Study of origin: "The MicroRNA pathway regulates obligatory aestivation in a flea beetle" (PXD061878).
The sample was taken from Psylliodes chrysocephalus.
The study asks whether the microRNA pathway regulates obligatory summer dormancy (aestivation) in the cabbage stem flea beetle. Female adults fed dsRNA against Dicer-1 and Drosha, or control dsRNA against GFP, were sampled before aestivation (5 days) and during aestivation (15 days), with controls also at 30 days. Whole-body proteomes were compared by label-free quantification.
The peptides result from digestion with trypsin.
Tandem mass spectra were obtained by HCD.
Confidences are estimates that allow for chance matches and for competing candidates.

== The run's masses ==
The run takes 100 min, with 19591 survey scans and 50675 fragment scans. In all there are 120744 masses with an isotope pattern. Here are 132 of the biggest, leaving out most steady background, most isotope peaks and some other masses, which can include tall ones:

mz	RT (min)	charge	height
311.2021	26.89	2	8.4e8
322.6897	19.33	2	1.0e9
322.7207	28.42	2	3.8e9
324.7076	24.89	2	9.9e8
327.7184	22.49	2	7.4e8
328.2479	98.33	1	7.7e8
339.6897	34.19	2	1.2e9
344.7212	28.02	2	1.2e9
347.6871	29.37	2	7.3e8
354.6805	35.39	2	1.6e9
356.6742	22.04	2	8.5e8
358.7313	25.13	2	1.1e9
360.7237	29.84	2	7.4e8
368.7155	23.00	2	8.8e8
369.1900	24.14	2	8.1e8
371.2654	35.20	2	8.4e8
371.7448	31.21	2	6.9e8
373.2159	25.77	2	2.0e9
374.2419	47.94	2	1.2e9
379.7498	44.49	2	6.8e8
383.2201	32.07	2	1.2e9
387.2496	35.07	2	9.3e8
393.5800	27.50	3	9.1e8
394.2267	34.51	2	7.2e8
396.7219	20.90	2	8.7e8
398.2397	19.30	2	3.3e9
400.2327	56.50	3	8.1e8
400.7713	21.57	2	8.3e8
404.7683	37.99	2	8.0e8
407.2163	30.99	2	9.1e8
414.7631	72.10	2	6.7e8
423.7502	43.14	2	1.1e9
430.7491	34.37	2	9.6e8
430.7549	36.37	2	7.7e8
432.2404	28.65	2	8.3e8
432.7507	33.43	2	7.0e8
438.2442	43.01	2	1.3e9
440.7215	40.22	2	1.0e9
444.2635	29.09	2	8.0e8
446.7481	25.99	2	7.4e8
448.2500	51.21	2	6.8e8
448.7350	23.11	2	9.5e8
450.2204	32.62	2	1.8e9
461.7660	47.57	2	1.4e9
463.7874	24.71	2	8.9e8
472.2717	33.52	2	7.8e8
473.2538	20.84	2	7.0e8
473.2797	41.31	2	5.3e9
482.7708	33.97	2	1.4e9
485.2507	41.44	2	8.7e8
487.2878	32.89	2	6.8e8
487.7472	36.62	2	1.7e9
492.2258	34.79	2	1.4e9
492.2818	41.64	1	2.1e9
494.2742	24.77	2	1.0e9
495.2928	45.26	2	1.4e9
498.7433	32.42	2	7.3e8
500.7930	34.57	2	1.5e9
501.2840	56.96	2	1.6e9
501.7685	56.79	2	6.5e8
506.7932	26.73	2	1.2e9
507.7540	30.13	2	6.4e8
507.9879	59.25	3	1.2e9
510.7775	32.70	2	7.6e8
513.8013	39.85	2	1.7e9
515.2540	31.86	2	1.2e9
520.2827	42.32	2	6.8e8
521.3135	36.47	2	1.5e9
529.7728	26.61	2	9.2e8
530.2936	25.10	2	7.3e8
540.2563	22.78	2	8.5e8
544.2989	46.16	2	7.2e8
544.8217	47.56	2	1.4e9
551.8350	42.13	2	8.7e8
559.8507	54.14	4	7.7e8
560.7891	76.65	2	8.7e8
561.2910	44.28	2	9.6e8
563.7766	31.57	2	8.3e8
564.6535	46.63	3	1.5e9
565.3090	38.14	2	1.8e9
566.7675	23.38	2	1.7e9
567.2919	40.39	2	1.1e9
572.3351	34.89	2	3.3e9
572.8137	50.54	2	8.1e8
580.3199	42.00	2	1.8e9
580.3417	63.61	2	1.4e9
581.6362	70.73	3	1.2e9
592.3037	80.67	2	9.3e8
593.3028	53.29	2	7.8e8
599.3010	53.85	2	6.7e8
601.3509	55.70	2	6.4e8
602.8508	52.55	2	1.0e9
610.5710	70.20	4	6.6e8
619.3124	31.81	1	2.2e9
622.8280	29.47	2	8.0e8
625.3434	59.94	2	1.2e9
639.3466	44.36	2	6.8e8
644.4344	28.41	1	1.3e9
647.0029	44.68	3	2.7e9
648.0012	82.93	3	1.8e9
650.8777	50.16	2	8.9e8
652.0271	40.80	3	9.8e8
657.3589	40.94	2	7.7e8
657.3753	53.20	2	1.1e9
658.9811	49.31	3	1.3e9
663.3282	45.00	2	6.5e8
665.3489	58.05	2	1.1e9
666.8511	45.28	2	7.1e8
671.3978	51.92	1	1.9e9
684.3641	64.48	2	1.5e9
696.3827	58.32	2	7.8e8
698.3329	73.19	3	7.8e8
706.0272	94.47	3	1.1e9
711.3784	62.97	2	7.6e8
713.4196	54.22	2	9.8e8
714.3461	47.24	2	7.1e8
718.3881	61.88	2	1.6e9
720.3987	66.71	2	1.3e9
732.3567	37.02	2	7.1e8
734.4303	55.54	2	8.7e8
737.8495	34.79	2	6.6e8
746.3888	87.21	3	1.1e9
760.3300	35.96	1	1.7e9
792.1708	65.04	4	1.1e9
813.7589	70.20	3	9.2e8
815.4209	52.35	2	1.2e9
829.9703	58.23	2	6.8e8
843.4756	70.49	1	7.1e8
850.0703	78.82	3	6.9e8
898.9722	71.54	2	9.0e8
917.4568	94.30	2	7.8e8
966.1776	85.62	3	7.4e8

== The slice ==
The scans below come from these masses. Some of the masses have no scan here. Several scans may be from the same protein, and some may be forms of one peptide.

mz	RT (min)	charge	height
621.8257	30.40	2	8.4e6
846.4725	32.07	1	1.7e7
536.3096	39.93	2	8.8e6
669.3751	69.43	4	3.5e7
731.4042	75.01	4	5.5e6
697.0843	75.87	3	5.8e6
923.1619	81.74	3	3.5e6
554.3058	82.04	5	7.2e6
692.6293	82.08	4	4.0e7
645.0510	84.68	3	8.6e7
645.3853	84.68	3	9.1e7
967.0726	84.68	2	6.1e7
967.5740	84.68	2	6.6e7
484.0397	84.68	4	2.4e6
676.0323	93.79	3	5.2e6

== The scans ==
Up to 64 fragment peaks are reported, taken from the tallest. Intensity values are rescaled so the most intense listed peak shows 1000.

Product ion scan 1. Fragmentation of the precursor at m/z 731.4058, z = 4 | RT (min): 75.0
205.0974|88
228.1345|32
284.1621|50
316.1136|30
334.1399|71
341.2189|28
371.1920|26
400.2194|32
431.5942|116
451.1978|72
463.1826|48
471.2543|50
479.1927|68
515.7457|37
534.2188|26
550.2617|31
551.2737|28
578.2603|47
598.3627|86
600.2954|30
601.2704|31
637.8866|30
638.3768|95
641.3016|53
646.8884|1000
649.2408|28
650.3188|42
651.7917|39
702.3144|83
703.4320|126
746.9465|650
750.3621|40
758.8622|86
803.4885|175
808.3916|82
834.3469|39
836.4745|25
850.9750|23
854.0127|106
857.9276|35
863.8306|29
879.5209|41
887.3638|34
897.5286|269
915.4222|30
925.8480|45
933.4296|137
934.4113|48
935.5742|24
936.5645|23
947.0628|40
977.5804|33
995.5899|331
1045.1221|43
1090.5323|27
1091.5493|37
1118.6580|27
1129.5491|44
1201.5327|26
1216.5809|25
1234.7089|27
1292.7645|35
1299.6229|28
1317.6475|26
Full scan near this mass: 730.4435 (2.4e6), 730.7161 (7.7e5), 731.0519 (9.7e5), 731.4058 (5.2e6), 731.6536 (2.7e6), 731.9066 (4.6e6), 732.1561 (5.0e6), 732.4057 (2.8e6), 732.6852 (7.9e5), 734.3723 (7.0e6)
Shortlist:
1) FGEEADGKVPVSTISIPPLGEILELRR, almost certain, 99%
Source protein: Tyrosinase copper-binding domain-containing protein (PSYICH_LOCUS2862, A0A9P0CNQ5)
Assigned peaks: 205.0974 -> b2; 284.1621 -> int PVS; 316.1136 -> int GEE; 334.1399 -> b3; 400.2194 -> int DGKV; 431.5942 -> y11 3+; 463.1826 -> b4; 515.7457 -> b10 2+; 534.2188 -> b5; 598.3627 -> y10 2+; 637.8866 -> y11-H2O 2+; 638.3768 -> y11-NH3 2+; 646.8884 -> y11 2+; 649.2408 -> b6; 650.3188 -> b13-H2O 2+; 703.4320 -> y12 2+; 746.9465 -> y13 2+; 803.4885 -> y14 2+; 854.0127 -> y15 2+; 863.8306 -> y24 3+; 897.5286 -> y16 2+; 915.4222 -> b9-H2O; 925.8480 -> y26 3+; 933.4296 -> b9; 947.0628 -> y17 2+; 995.5899 -> y18 2+; 1045.1221 -> y19 2+; 1129.5491 -> b11; 1216.5809 -> b12; 1292.7645 -> y11; 1299.6229 -> b13-H2O

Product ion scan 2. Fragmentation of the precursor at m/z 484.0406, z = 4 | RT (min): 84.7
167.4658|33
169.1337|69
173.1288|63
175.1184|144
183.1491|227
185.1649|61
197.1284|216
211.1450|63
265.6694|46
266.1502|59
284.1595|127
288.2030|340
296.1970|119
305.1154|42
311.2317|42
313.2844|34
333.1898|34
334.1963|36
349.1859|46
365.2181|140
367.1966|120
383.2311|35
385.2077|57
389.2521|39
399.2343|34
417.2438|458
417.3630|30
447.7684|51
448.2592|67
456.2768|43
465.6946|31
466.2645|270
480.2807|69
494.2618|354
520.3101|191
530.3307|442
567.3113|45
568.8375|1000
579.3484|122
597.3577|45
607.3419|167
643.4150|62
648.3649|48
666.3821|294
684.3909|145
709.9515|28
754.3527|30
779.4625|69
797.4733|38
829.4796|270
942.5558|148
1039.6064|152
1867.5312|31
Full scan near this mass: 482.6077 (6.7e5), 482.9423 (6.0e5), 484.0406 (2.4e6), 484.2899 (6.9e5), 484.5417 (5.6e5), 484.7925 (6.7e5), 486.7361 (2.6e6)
Shortlist:
1) VPVSTISIPPLGEILELR, almost certain, 99%
Source protein: Tyrosinase copper-binding domain-containing protein (PSYICH_LOCUS2862, A0A9P0CNQ5)
Assigned peaks: 169.1337 -> a2; 175.1184 -> y1; 183.1491 -> int IP-CO; 197.1284 -> b2; 211.1450 -> int IP; 265.6694 -> y4 2+; 266.1502 -> int PVS-H2O; 284.1595 -> int PVS; 288.2030 -> y2; 296.1970 -> b3; 365.2181 -> b4-H2O; 383.2311 -> b4; 385.2077 -> int PVST; 399.2343 -> y3-H2O; 417.2438 -> y3; 466.2645 -> b5-H2O; 494.2618 -> int PPLGE; 520.3101 -> y9 2+; 530.3307 -> y4; 568.8375 -> y10 2+; 579.3484 -> b6-H2O; 597.3577 -> b6; 607.3419 -> int PPLGEI; 643.4150 -> y5; 666.3821 -> b7-H2O; 684.3909 -> b7; 779.4625 -> b8-H2O; 797.4733 -> b8; 829.4796 -> y7; 942.5558 -> y8; 1039.6064 -> y9

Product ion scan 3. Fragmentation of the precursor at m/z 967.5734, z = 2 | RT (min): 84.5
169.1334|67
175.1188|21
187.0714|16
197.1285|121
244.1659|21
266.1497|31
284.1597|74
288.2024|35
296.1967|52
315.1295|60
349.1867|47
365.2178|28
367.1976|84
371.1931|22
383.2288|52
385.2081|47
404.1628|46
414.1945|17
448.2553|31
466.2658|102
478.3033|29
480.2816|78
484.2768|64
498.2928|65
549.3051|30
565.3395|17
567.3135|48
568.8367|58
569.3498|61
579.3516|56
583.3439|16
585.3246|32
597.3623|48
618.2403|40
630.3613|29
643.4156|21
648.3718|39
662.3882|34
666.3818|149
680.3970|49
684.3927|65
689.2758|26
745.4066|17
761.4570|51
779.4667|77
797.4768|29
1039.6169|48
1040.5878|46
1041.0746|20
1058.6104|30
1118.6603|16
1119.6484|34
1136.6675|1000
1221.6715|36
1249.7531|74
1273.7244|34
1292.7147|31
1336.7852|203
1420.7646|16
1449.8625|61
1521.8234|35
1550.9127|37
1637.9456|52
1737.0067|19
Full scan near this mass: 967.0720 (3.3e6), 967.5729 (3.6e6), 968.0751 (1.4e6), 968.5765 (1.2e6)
Shortlist:
1) VPVSTISIPPLGEILELR isolated at M+1, almost certain, 99%
Source protein: Tyrosinase copper-binding domain-containing protein (PSYICH_LOCUS2862, A0A9P0CNQ5)
Assigned peaks: 169.1334 -> a2; 175.1188 -> y1; 187.0714 -> int GE; 197.1285 -> b2; 266.1497 -> int PVS-H2O; 284.1597 -> int PVS; 288.2024 -> y2; 296.1967 -> b3; 365.2178 -> b4-H2O; 383.2288 -> b4; 385.2081 -> int PVST; 466.2658 -> b5-H2O; 484.2768 -> b5; 498.2928 -> int PVSTI; 568.8367 -> y10 2+; 579.3516 -> b6-H2O; 585.3246 -> int PVSTIS; 597.3623 -> b6; 643.4156 -> y5; 666.3818 -> b7-H2O; 684.3927 -> b7; 779.4667 -> b8-H2O; 797.4768 -> b8; 1039.6169 -> y9; 1118.6603 -> y10-H2O; 1119.6484 -> y10-NH3; 1136.6675 -> y10; 1249.7531 -> y11; 1336.7852 -> y12; 1449.8625 -> y13; 1550.9127 -> y14; 1637.9456 -> y15; 1737.0067 -> y16

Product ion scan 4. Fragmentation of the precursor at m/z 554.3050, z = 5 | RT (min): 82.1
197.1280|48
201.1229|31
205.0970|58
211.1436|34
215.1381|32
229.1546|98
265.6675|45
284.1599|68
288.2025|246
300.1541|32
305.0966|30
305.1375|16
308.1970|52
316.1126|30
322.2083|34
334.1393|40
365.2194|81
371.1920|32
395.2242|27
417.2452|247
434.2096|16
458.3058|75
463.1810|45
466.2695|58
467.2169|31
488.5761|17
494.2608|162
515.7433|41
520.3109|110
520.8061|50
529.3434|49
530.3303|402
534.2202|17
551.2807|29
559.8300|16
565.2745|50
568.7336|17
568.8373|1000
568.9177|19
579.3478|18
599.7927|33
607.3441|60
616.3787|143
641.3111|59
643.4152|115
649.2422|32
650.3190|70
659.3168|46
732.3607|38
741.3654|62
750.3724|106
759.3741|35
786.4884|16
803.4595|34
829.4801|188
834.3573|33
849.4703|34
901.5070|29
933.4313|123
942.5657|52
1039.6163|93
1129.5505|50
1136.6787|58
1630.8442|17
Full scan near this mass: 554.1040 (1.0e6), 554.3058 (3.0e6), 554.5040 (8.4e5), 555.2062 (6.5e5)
Shortlist:
1) FGEEADGKVPVSTISIPPLGEILELR isolated at M+1, almost certain, 99%
Source protein: Tyrosinase copper-binding domain-containing protein (PSYICH_LOCUS2862, A0A9P0CNQ5)
Assigned peaks: 197.1280 -> int VP; 201.1229 -> int IS; 205.0970 -> b2; 211.1436 -> int IP; 215.1381 -> int TI; 265.6675 -> y4 2+; 284.1599 -> int PVS; 288.2025 -> y2; 300.1541 -> int LGE; 308.1970 -> int IPP; 316.1126 -> int GEE; 322.2083 -> y5 2+; 334.1393 -> b3; 365.2194 -> int PPLG; 417.2452 -> y3; 463.1810 -> b4; 467.2169 -> b9 2+; 494.2608 -> int PPLGE; 515.7433 -> b10 2+; 520.3109 -> y9 2+; 530.3303 -> y4; 534.2202 -> b5; 559.8300 -> y10-H2O 2+; 565.2745 -> b11 2+; 568.8373 -> y10 2+; 599.7927 -> b12-H2O 2+; 607.3441 -> int PPLGEI; 616.3787 -> y11-H2O 2+; 643.4152 -> y5; 649.2422 -> b6; 650.3190 -> b13-H2O 2+; 659.3168 -> b13 2+; 750.3724 -> b15-H2O 2+; 759.3741 -> b15 2+; 829.4801 -> y7; 834.3573 -> b8; 933.4313 -> b9; 942.5657 -> y8; 1039.6163 -> y9; 1129.5505 -> b11; 1136.6787 -> y10; 1630.8442 -> b16

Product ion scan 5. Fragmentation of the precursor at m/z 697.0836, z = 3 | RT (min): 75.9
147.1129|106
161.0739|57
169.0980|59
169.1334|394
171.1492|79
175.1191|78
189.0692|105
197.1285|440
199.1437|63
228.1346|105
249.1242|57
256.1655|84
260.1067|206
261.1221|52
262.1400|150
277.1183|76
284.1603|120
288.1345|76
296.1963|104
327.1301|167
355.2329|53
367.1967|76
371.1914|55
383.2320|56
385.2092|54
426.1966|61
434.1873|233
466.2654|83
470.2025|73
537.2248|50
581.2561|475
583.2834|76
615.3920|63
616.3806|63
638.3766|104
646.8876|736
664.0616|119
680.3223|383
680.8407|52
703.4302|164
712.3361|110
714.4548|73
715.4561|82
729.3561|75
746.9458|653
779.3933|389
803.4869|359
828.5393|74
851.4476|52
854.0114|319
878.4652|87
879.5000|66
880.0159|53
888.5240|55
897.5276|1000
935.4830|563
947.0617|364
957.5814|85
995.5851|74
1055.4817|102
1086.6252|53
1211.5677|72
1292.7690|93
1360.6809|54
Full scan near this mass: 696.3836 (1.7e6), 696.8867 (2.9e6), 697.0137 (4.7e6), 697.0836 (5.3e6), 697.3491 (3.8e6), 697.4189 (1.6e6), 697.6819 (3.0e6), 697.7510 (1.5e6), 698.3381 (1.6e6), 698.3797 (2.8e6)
Relative to scan 2, this peptide measures about 156.10 Da heavier. Shared peaks include scan 2's b2, b3, b4 and y1. Shifted by that mass, divided by the ion's charge: that scan's y10 2+ to 646.8876 (y11 2+ here).
Shortlist:
1) VPVSTISIPPLGEILELRR, almost certain, 99%
Source protein: Tyrosinase copper-binding domain-containing protein (PSYICH_LOCUS2862, A0A9P0CNQ5)
Assigned peaks: 169.1334 -> a2; 175.1191 -> y1; 197.1285 -> b2; 284.1603 -> int PVS; 296.1963 -> b3; 355.2329 -> a4; 383.2320 -> b4; 385.2092 -> int PVST; 466.2654 -> b5-H2O; 638.3766 -> y11-NH3 2+; 646.8876 -> y11 2+; 664.0616 -> y18 3+; 703.4302 -> y12 2+; 746.9458 -> y13 2+; 803.4869 -> y14 2+; 854.0114 -> y15 2+; 888.5240 -> y16-H2O 2+; 897.5276 -> y16 2+; 947.0617 -> y17 2+; 995.5851 -> y18 2+; 1292.7690 -> y11

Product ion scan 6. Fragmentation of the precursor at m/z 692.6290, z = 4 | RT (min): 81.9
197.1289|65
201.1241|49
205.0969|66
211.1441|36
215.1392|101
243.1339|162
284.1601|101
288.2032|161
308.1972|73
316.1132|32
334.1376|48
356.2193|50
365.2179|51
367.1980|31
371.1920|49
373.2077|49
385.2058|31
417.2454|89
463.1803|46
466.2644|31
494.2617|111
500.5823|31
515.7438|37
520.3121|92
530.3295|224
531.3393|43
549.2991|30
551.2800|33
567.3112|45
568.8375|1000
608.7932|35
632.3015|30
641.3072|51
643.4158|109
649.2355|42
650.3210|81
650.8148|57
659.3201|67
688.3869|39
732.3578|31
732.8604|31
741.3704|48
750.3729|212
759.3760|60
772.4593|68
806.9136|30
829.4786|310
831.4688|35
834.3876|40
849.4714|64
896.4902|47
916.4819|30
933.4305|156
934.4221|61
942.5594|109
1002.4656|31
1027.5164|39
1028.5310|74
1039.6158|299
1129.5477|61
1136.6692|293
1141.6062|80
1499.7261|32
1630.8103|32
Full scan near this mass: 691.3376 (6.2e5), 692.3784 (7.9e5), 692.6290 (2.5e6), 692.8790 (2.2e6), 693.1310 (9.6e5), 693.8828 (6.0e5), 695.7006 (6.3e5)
Shortlist:
1) FGEEADGKVPVSTISIPPLGEILELR isolated at M+1, almost certain, 99%
Source protein: Tyrosinase copper-binding domain-containing protein (PSYICH_LOCUS2862, A0A9P0CNQ5)
Assigned peaks: 197.1289 -> int VP; 201.1241 -> int IS; 205.0969 -> b2; 211.1441 -> int IP; 215.1392 -> int TI; 243.1339 -> int EI; 284.1601 -> int PVS; 288.2032 -> y2; 308.1972 -> int IPP; 316.1132 -> int GEE; 334.1376 -> b3; 356.2193 -> int EIL; 365.2179 -> int PPLG; 385.2058 -> int PVST; 417.2454 -> y3; 463.1803 -> b4; 494.2617 -> int PPLGE; 515.7438 -> b10 2+; 520.3121 -> y9 2+; 530.3295 -> y4; 568.8375 -> y10 2+; 608.7932 -> b12 2+; 643.4158 -> y5; 650.3210 -> b13-H2O 2+; 650.8148 -> b13-NH3 2+; 659.3201 -> b13 2+; 750.3729 -> b15-H2O 2+; 759.3760 -> b15 2+; 772.4593 -> y6; 806.9136 -> b16-H2O 2+; 829.4786 -> y7; 933.4305 -> b9; 942.5594 -> y8; 1039.6158 -> y9; 1129.5477 -> b11; 1136.6692 -> y10; 1499.7261 -> b15-H2O; 1630.8103 -> b16

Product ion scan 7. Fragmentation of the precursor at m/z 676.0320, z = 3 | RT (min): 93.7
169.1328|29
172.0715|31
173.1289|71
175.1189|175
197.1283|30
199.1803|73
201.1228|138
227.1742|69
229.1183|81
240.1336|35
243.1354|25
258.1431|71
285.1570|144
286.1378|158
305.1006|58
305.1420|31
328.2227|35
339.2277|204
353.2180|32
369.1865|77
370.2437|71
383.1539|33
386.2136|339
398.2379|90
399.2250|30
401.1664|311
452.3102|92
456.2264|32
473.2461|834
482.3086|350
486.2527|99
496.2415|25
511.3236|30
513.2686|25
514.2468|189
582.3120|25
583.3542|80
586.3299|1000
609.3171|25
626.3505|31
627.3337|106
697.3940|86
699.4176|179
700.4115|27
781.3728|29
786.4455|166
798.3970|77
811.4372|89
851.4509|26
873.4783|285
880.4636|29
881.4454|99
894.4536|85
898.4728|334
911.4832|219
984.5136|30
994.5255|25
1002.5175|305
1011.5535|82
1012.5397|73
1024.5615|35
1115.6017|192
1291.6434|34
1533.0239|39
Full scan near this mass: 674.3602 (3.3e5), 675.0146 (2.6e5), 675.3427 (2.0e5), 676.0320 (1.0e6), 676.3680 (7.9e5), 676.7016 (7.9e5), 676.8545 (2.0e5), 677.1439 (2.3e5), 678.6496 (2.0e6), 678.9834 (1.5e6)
Shortlist:
1) DGIDILGNIIESSILSPNR, almost certain, 99%
Source protein: a variant or close relative of Tyrosinase copper-binding domain-containing protein (PSYICH_LOCUS2862, A0A9P0CNQ5)
Assigned peaks: 172.0715 -> int GN; 173.1289 -> int SI-CO; 175.1189 -> y1; 199.1803 -> int IL-CO; 201.1228 -> int SI; 227.1742 -> int IL; 229.1183 -> int ID; 243.1354 -> int IE; 258.1431 -> a3; 285.1570 -> y5-NH3 2+; 286.1378 -> b3; 369.1865 -> y3-NH3; 383.1539 -> b4-H2O; 386.2136 -> y3; 398.2379 -> int ILGN; 399.2250 -> int GIDI; 401.1664 -> b4; 473.2461 -> y4; 486.2527 -> a5; 496.2415 -> b5-H2O; 514.2468 -> b5; 586.3299 -> y5; 609.3171 -> b6-H2O; 627.3337 -> b6; 699.4176 -> y6; 781.3728 -> b8-NH3; 786.4455 -> y7; 798.3970 -> b8; 873.4783 -> y8; 894.4536 -> b9-NH3; 911.4832 -> b9; 984.5136 -> y9-H2O; 1002.5175 -> y9; 1024.5615 -> b10; 1115.6017 -> y10

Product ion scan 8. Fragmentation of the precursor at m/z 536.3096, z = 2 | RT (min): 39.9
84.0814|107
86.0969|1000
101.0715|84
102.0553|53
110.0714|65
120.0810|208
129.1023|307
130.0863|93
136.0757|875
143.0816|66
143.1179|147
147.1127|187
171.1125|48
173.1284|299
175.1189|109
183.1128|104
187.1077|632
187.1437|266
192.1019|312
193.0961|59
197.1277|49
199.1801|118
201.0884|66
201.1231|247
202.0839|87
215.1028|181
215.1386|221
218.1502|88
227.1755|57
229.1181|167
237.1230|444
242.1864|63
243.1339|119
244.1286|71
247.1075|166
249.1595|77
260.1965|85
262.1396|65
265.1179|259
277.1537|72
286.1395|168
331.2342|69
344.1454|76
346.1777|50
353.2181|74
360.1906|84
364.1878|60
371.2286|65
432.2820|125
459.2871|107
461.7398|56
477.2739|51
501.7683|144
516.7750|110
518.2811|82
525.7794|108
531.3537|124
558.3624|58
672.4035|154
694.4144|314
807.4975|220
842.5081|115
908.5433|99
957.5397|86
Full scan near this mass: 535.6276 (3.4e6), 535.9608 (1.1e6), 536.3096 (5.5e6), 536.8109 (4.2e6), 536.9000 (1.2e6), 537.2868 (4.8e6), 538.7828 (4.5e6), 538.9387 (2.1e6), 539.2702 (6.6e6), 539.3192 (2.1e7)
Shortlist:
1) YTIYVTIAK, almost certain, 99%
Source protein: Reelin domain-containing protein (PSYICH_LOCUS9576, A0A9P0CTB3)
Assigned peaks: 84.0814 -> imm K-NH3; 86.0969 -> imm L/I; 129.1023 -> y1-H2O; 130.0863 -> y1-NH3; 136.0757 -> imm Y; 147.1127 -> y1; 187.1437 -> int TI-CO; 197.1277 -> int TI-H2O; 201.1231 -> y2-NH3; 215.1386 -> int TI; 218.1502 -> y2; 237.1230 -> a2; 247.1075 -> b2-H2O; 249.1595 -> int IY-CO; 265.1179 -> b2; 277.1537 -> int IY; 331.2342 -> y3; 346.1777 -> int YVT-H2O; 360.1906 -> b3-H2O; 364.1878 -> int YVT; 432.2820 -> y4; 477.2739 -> int TIYV; 531.3537 -> y5; 694.4144 -> y6; 807.4975 -> y7; 908.5433 -> y8
Likely co-fragmented peptide: LDGLNVAQLK [z=2] - 229.1181 -> b2; 260.1965 -> y2; 286.1395 -> b3; 558.3624 -> y5; 672.4035 -> y6; 842.5081 -> y8; 957.5397 -> y9

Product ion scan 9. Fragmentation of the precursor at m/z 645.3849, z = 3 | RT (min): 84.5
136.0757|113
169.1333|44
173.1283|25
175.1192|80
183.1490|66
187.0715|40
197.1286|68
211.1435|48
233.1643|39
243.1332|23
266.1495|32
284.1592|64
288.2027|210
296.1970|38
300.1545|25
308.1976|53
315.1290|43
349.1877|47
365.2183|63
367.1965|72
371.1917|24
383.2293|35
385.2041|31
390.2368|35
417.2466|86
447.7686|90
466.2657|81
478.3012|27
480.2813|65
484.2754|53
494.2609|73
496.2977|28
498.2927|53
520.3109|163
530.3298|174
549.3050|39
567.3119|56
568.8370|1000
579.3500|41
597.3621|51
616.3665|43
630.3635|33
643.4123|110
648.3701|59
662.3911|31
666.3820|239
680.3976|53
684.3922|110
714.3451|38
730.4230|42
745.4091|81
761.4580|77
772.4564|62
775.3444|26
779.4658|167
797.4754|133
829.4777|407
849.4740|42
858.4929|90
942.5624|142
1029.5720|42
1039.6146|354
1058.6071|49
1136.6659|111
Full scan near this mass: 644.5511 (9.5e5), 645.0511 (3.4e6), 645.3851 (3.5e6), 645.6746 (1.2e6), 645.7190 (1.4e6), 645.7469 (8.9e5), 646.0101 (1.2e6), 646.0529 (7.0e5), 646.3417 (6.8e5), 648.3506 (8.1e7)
Shortlist:
1) VPVSTISIPPLGEILELR isolated at M+1, almost certain, 99%
Source protein: Tyrosinase copper-binding domain-containing protein (PSYICH_LOCUS2862, A0A9P0CNQ5)
Assigned peaks: 169.1333 -> a2; 175.1192 -> y1; 183.1490 -> int IP-CO; 187.0715 -> int GE; 197.1286 -> b2; 211.1435 -> int IP; 243.1332 -> int EI; 266.1495 -> int PVS-H2O; 284.1592 -> int PVS; 288.2027 -> y2; 296.1970 -> b3; 300.1545 -> int LGE; 308.1976 -> int IPP; 365.2183 -> b4-H2O; 383.2293 -> b4; 417.2466 -> y3; 466.2657 -> b5-H2O; 484.2754 -> b5; 494.2609 -> int PPLGE; 498.2927 -> int PVSTI; 520.3109 -> y9 2+; 530.3298 -> y4; 568.8370 -> y10 2+; 579.3500 -> b6-H2O; 597.3621 -> b6; 643.4123 -> y5; 666.3820 -> b7-H2O; 684.3922 -> b7; 772.4564 -> y6; 779.4658 -> b8-H2O; 797.4754 -> b8; 829.4777 -> y7; 942.5624 -> y8; 1039.6146 -> y9; 1136.6659 -> y10

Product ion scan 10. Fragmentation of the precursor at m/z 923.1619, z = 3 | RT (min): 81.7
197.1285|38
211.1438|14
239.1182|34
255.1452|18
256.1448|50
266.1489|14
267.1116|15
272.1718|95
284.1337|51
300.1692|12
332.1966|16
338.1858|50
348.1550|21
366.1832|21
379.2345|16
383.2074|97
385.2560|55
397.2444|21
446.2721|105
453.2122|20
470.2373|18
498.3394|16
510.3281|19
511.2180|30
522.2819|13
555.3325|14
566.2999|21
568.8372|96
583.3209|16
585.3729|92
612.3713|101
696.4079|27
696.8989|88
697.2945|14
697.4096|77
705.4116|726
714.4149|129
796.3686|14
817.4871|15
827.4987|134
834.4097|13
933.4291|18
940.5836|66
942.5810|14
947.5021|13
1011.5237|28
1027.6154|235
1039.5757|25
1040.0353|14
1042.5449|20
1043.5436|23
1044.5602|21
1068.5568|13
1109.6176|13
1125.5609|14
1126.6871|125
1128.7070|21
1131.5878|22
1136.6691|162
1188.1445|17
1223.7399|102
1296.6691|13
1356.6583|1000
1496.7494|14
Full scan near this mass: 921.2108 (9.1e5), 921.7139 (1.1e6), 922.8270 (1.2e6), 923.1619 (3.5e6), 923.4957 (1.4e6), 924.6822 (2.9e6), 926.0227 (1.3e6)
Shortlist:
1) FGEEADGKVPVSTISIPPLGEILELR isolated at M+1, less likely, 30%
2) NPSGFDTATINVRVLDRPGKPENLR isolated at M+1, less likely, 15%
The fragments do not clearly separate these candidates.
Source protein: Tyrosinase copper-binding domain-containing protein (PSYICH_LOCUS2862, A0A9P0CNQ5), if the peptide is right
Assigned peaks, taking the likeliest candidate: 568.8372 -> y10 2+; 933.4291 -> b9; 1136.6691 -> y10; 1296.6691 -> b25 2+

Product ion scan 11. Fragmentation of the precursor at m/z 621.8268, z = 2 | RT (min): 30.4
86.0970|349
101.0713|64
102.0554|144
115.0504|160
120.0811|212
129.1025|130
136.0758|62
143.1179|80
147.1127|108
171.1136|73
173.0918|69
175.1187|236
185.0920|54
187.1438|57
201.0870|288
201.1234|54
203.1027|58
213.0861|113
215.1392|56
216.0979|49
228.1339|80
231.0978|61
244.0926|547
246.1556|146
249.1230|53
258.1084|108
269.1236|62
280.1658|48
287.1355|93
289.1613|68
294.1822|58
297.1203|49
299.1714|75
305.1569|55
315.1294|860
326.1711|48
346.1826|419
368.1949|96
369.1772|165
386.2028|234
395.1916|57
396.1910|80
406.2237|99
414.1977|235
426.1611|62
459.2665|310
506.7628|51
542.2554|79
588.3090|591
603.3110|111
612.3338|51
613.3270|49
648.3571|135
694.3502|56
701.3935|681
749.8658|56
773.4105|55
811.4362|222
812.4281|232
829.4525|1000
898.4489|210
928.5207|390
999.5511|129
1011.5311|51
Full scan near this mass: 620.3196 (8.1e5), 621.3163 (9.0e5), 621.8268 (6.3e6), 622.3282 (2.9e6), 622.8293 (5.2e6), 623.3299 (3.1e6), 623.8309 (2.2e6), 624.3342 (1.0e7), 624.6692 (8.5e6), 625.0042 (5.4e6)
Shortlist:
1) GGEAVQIEIGGGR, almost certain, 99%
Source protein: Reelin domain-containing protein (PSYICH_LOCUS9576, A0A9P0CTB3)
Assigned peaks: 86.0970 -> imm L/I; 101.0713 -> imm Q; 102.0554 -> imm E; 115.0504 -> b2; 143.1179 -> int AV-CO; 171.1136 -> int AV; 173.0918 -> int EA-CO; 175.1187 -> y1; 201.0870 -> int EA; 216.0979 -> a3; 228.1339 -> int VQ; 244.0926 -> b3; 258.1084 -> int GEA; 287.1355 -> a4; 289.1613 -> y3; 297.1203 -> b4-H2O; 299.1714 -> int AVQ; 315.1294 -> b4; 346.1826 -> y4; 386.2028 -> a5; 396.1910 -> b5-H2O; 406.2237 -> y8-H2O 2+; 414.1977 -> b5; 459.2665 -> y5; 542.2554 -> b6; 588.3090 -> y6; 701.3935 -> y7; 811.4362 -> y8-H2O; 812.4281 -> y8-NH3; 829.4525 -> y8; 928.5207 -> y9; 999.5511 -> y10

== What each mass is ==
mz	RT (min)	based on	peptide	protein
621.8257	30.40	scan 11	GGEAVQIEIGGGR	Reelin domain-containing protein (A0A9P0CTB3)
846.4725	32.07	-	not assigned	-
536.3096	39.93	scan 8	YTIYVTIAK	Reelin domain-containing protein (A0A9P0CTB3)
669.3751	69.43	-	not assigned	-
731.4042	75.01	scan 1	FGEEADGKVPVSTISIPPLGEILELRR	Tyrosinase copper-binding domain-containing protein (A0A9P0CNQ5)
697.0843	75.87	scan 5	VPVSTISIPPLGEILELRR	Tyrosinase copper-binding domain-containing protein (A0A9P0CNQ5)
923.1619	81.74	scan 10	FGEEADGKVPVSTISIPPLGEILELR isolated at M+1 (only a guess)	Tyrosinase copper-binding domain-containing protein (A0A9P0CNQ5), if the peptide is right
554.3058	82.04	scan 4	FGEEADGKVPVSTISIPPLGEILELR isolated at M+1	Tyrosinase copper-binding domain-containing protein (A0A9P0CNQ5)
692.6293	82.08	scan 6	FGEEADGKVPVSTISIPPLGEILELR isolated at M+1	Tyrosinase copper-binding domain-containing protein (A0A9P0CNQ5)
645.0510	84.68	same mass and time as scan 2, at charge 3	VPVSTISIPPLGEILELR	Tyrosinase copper-binding domain-containing protein (A0A9P0CNQ5)
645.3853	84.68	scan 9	VPVSTISIPPLGEILELR isolated at M+1	Tyrosinase copper-binding domain-containing protein (A0A9P0CNQ5)
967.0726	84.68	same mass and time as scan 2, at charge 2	VPVSTISIPPLGEILELR	Tyrosinase copper-binding domain-containing protein (A0A9P0CNQ5)
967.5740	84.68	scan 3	VPVSTISIPPLGEILELR isolated at M+1	Tyrosinase copper-binding domain-containing protein (A0A9P0CNQ5)
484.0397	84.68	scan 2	VPVSTISIPPLGEILELR	Tyrosinase copper-binding domain-containing protein (A0A9P0CNQ5)
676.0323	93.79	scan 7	DGIDILGNIIESSILSPNR	a variant or close relative of Tyrosinase copper-binding domain-containing protein (A0A9P0CNQ5)

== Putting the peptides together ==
- Scans 1, 2, 3, 4, 5, 6, 7 and 9: 5 peptides of Tyrosinase copper-binding domain-containing protein (PSYICH_LOCUS2862, A0A9P0CNQ5) or of its close relatives. Scan 10 may belong here too.
- Scans 8 and 11: 2 peptides of Reelin domain-containing protein (PSYICH_LOCUS9576, A0A9P0CTB3). These scans cover residues 60-72 and 136-144 of its 161 residues.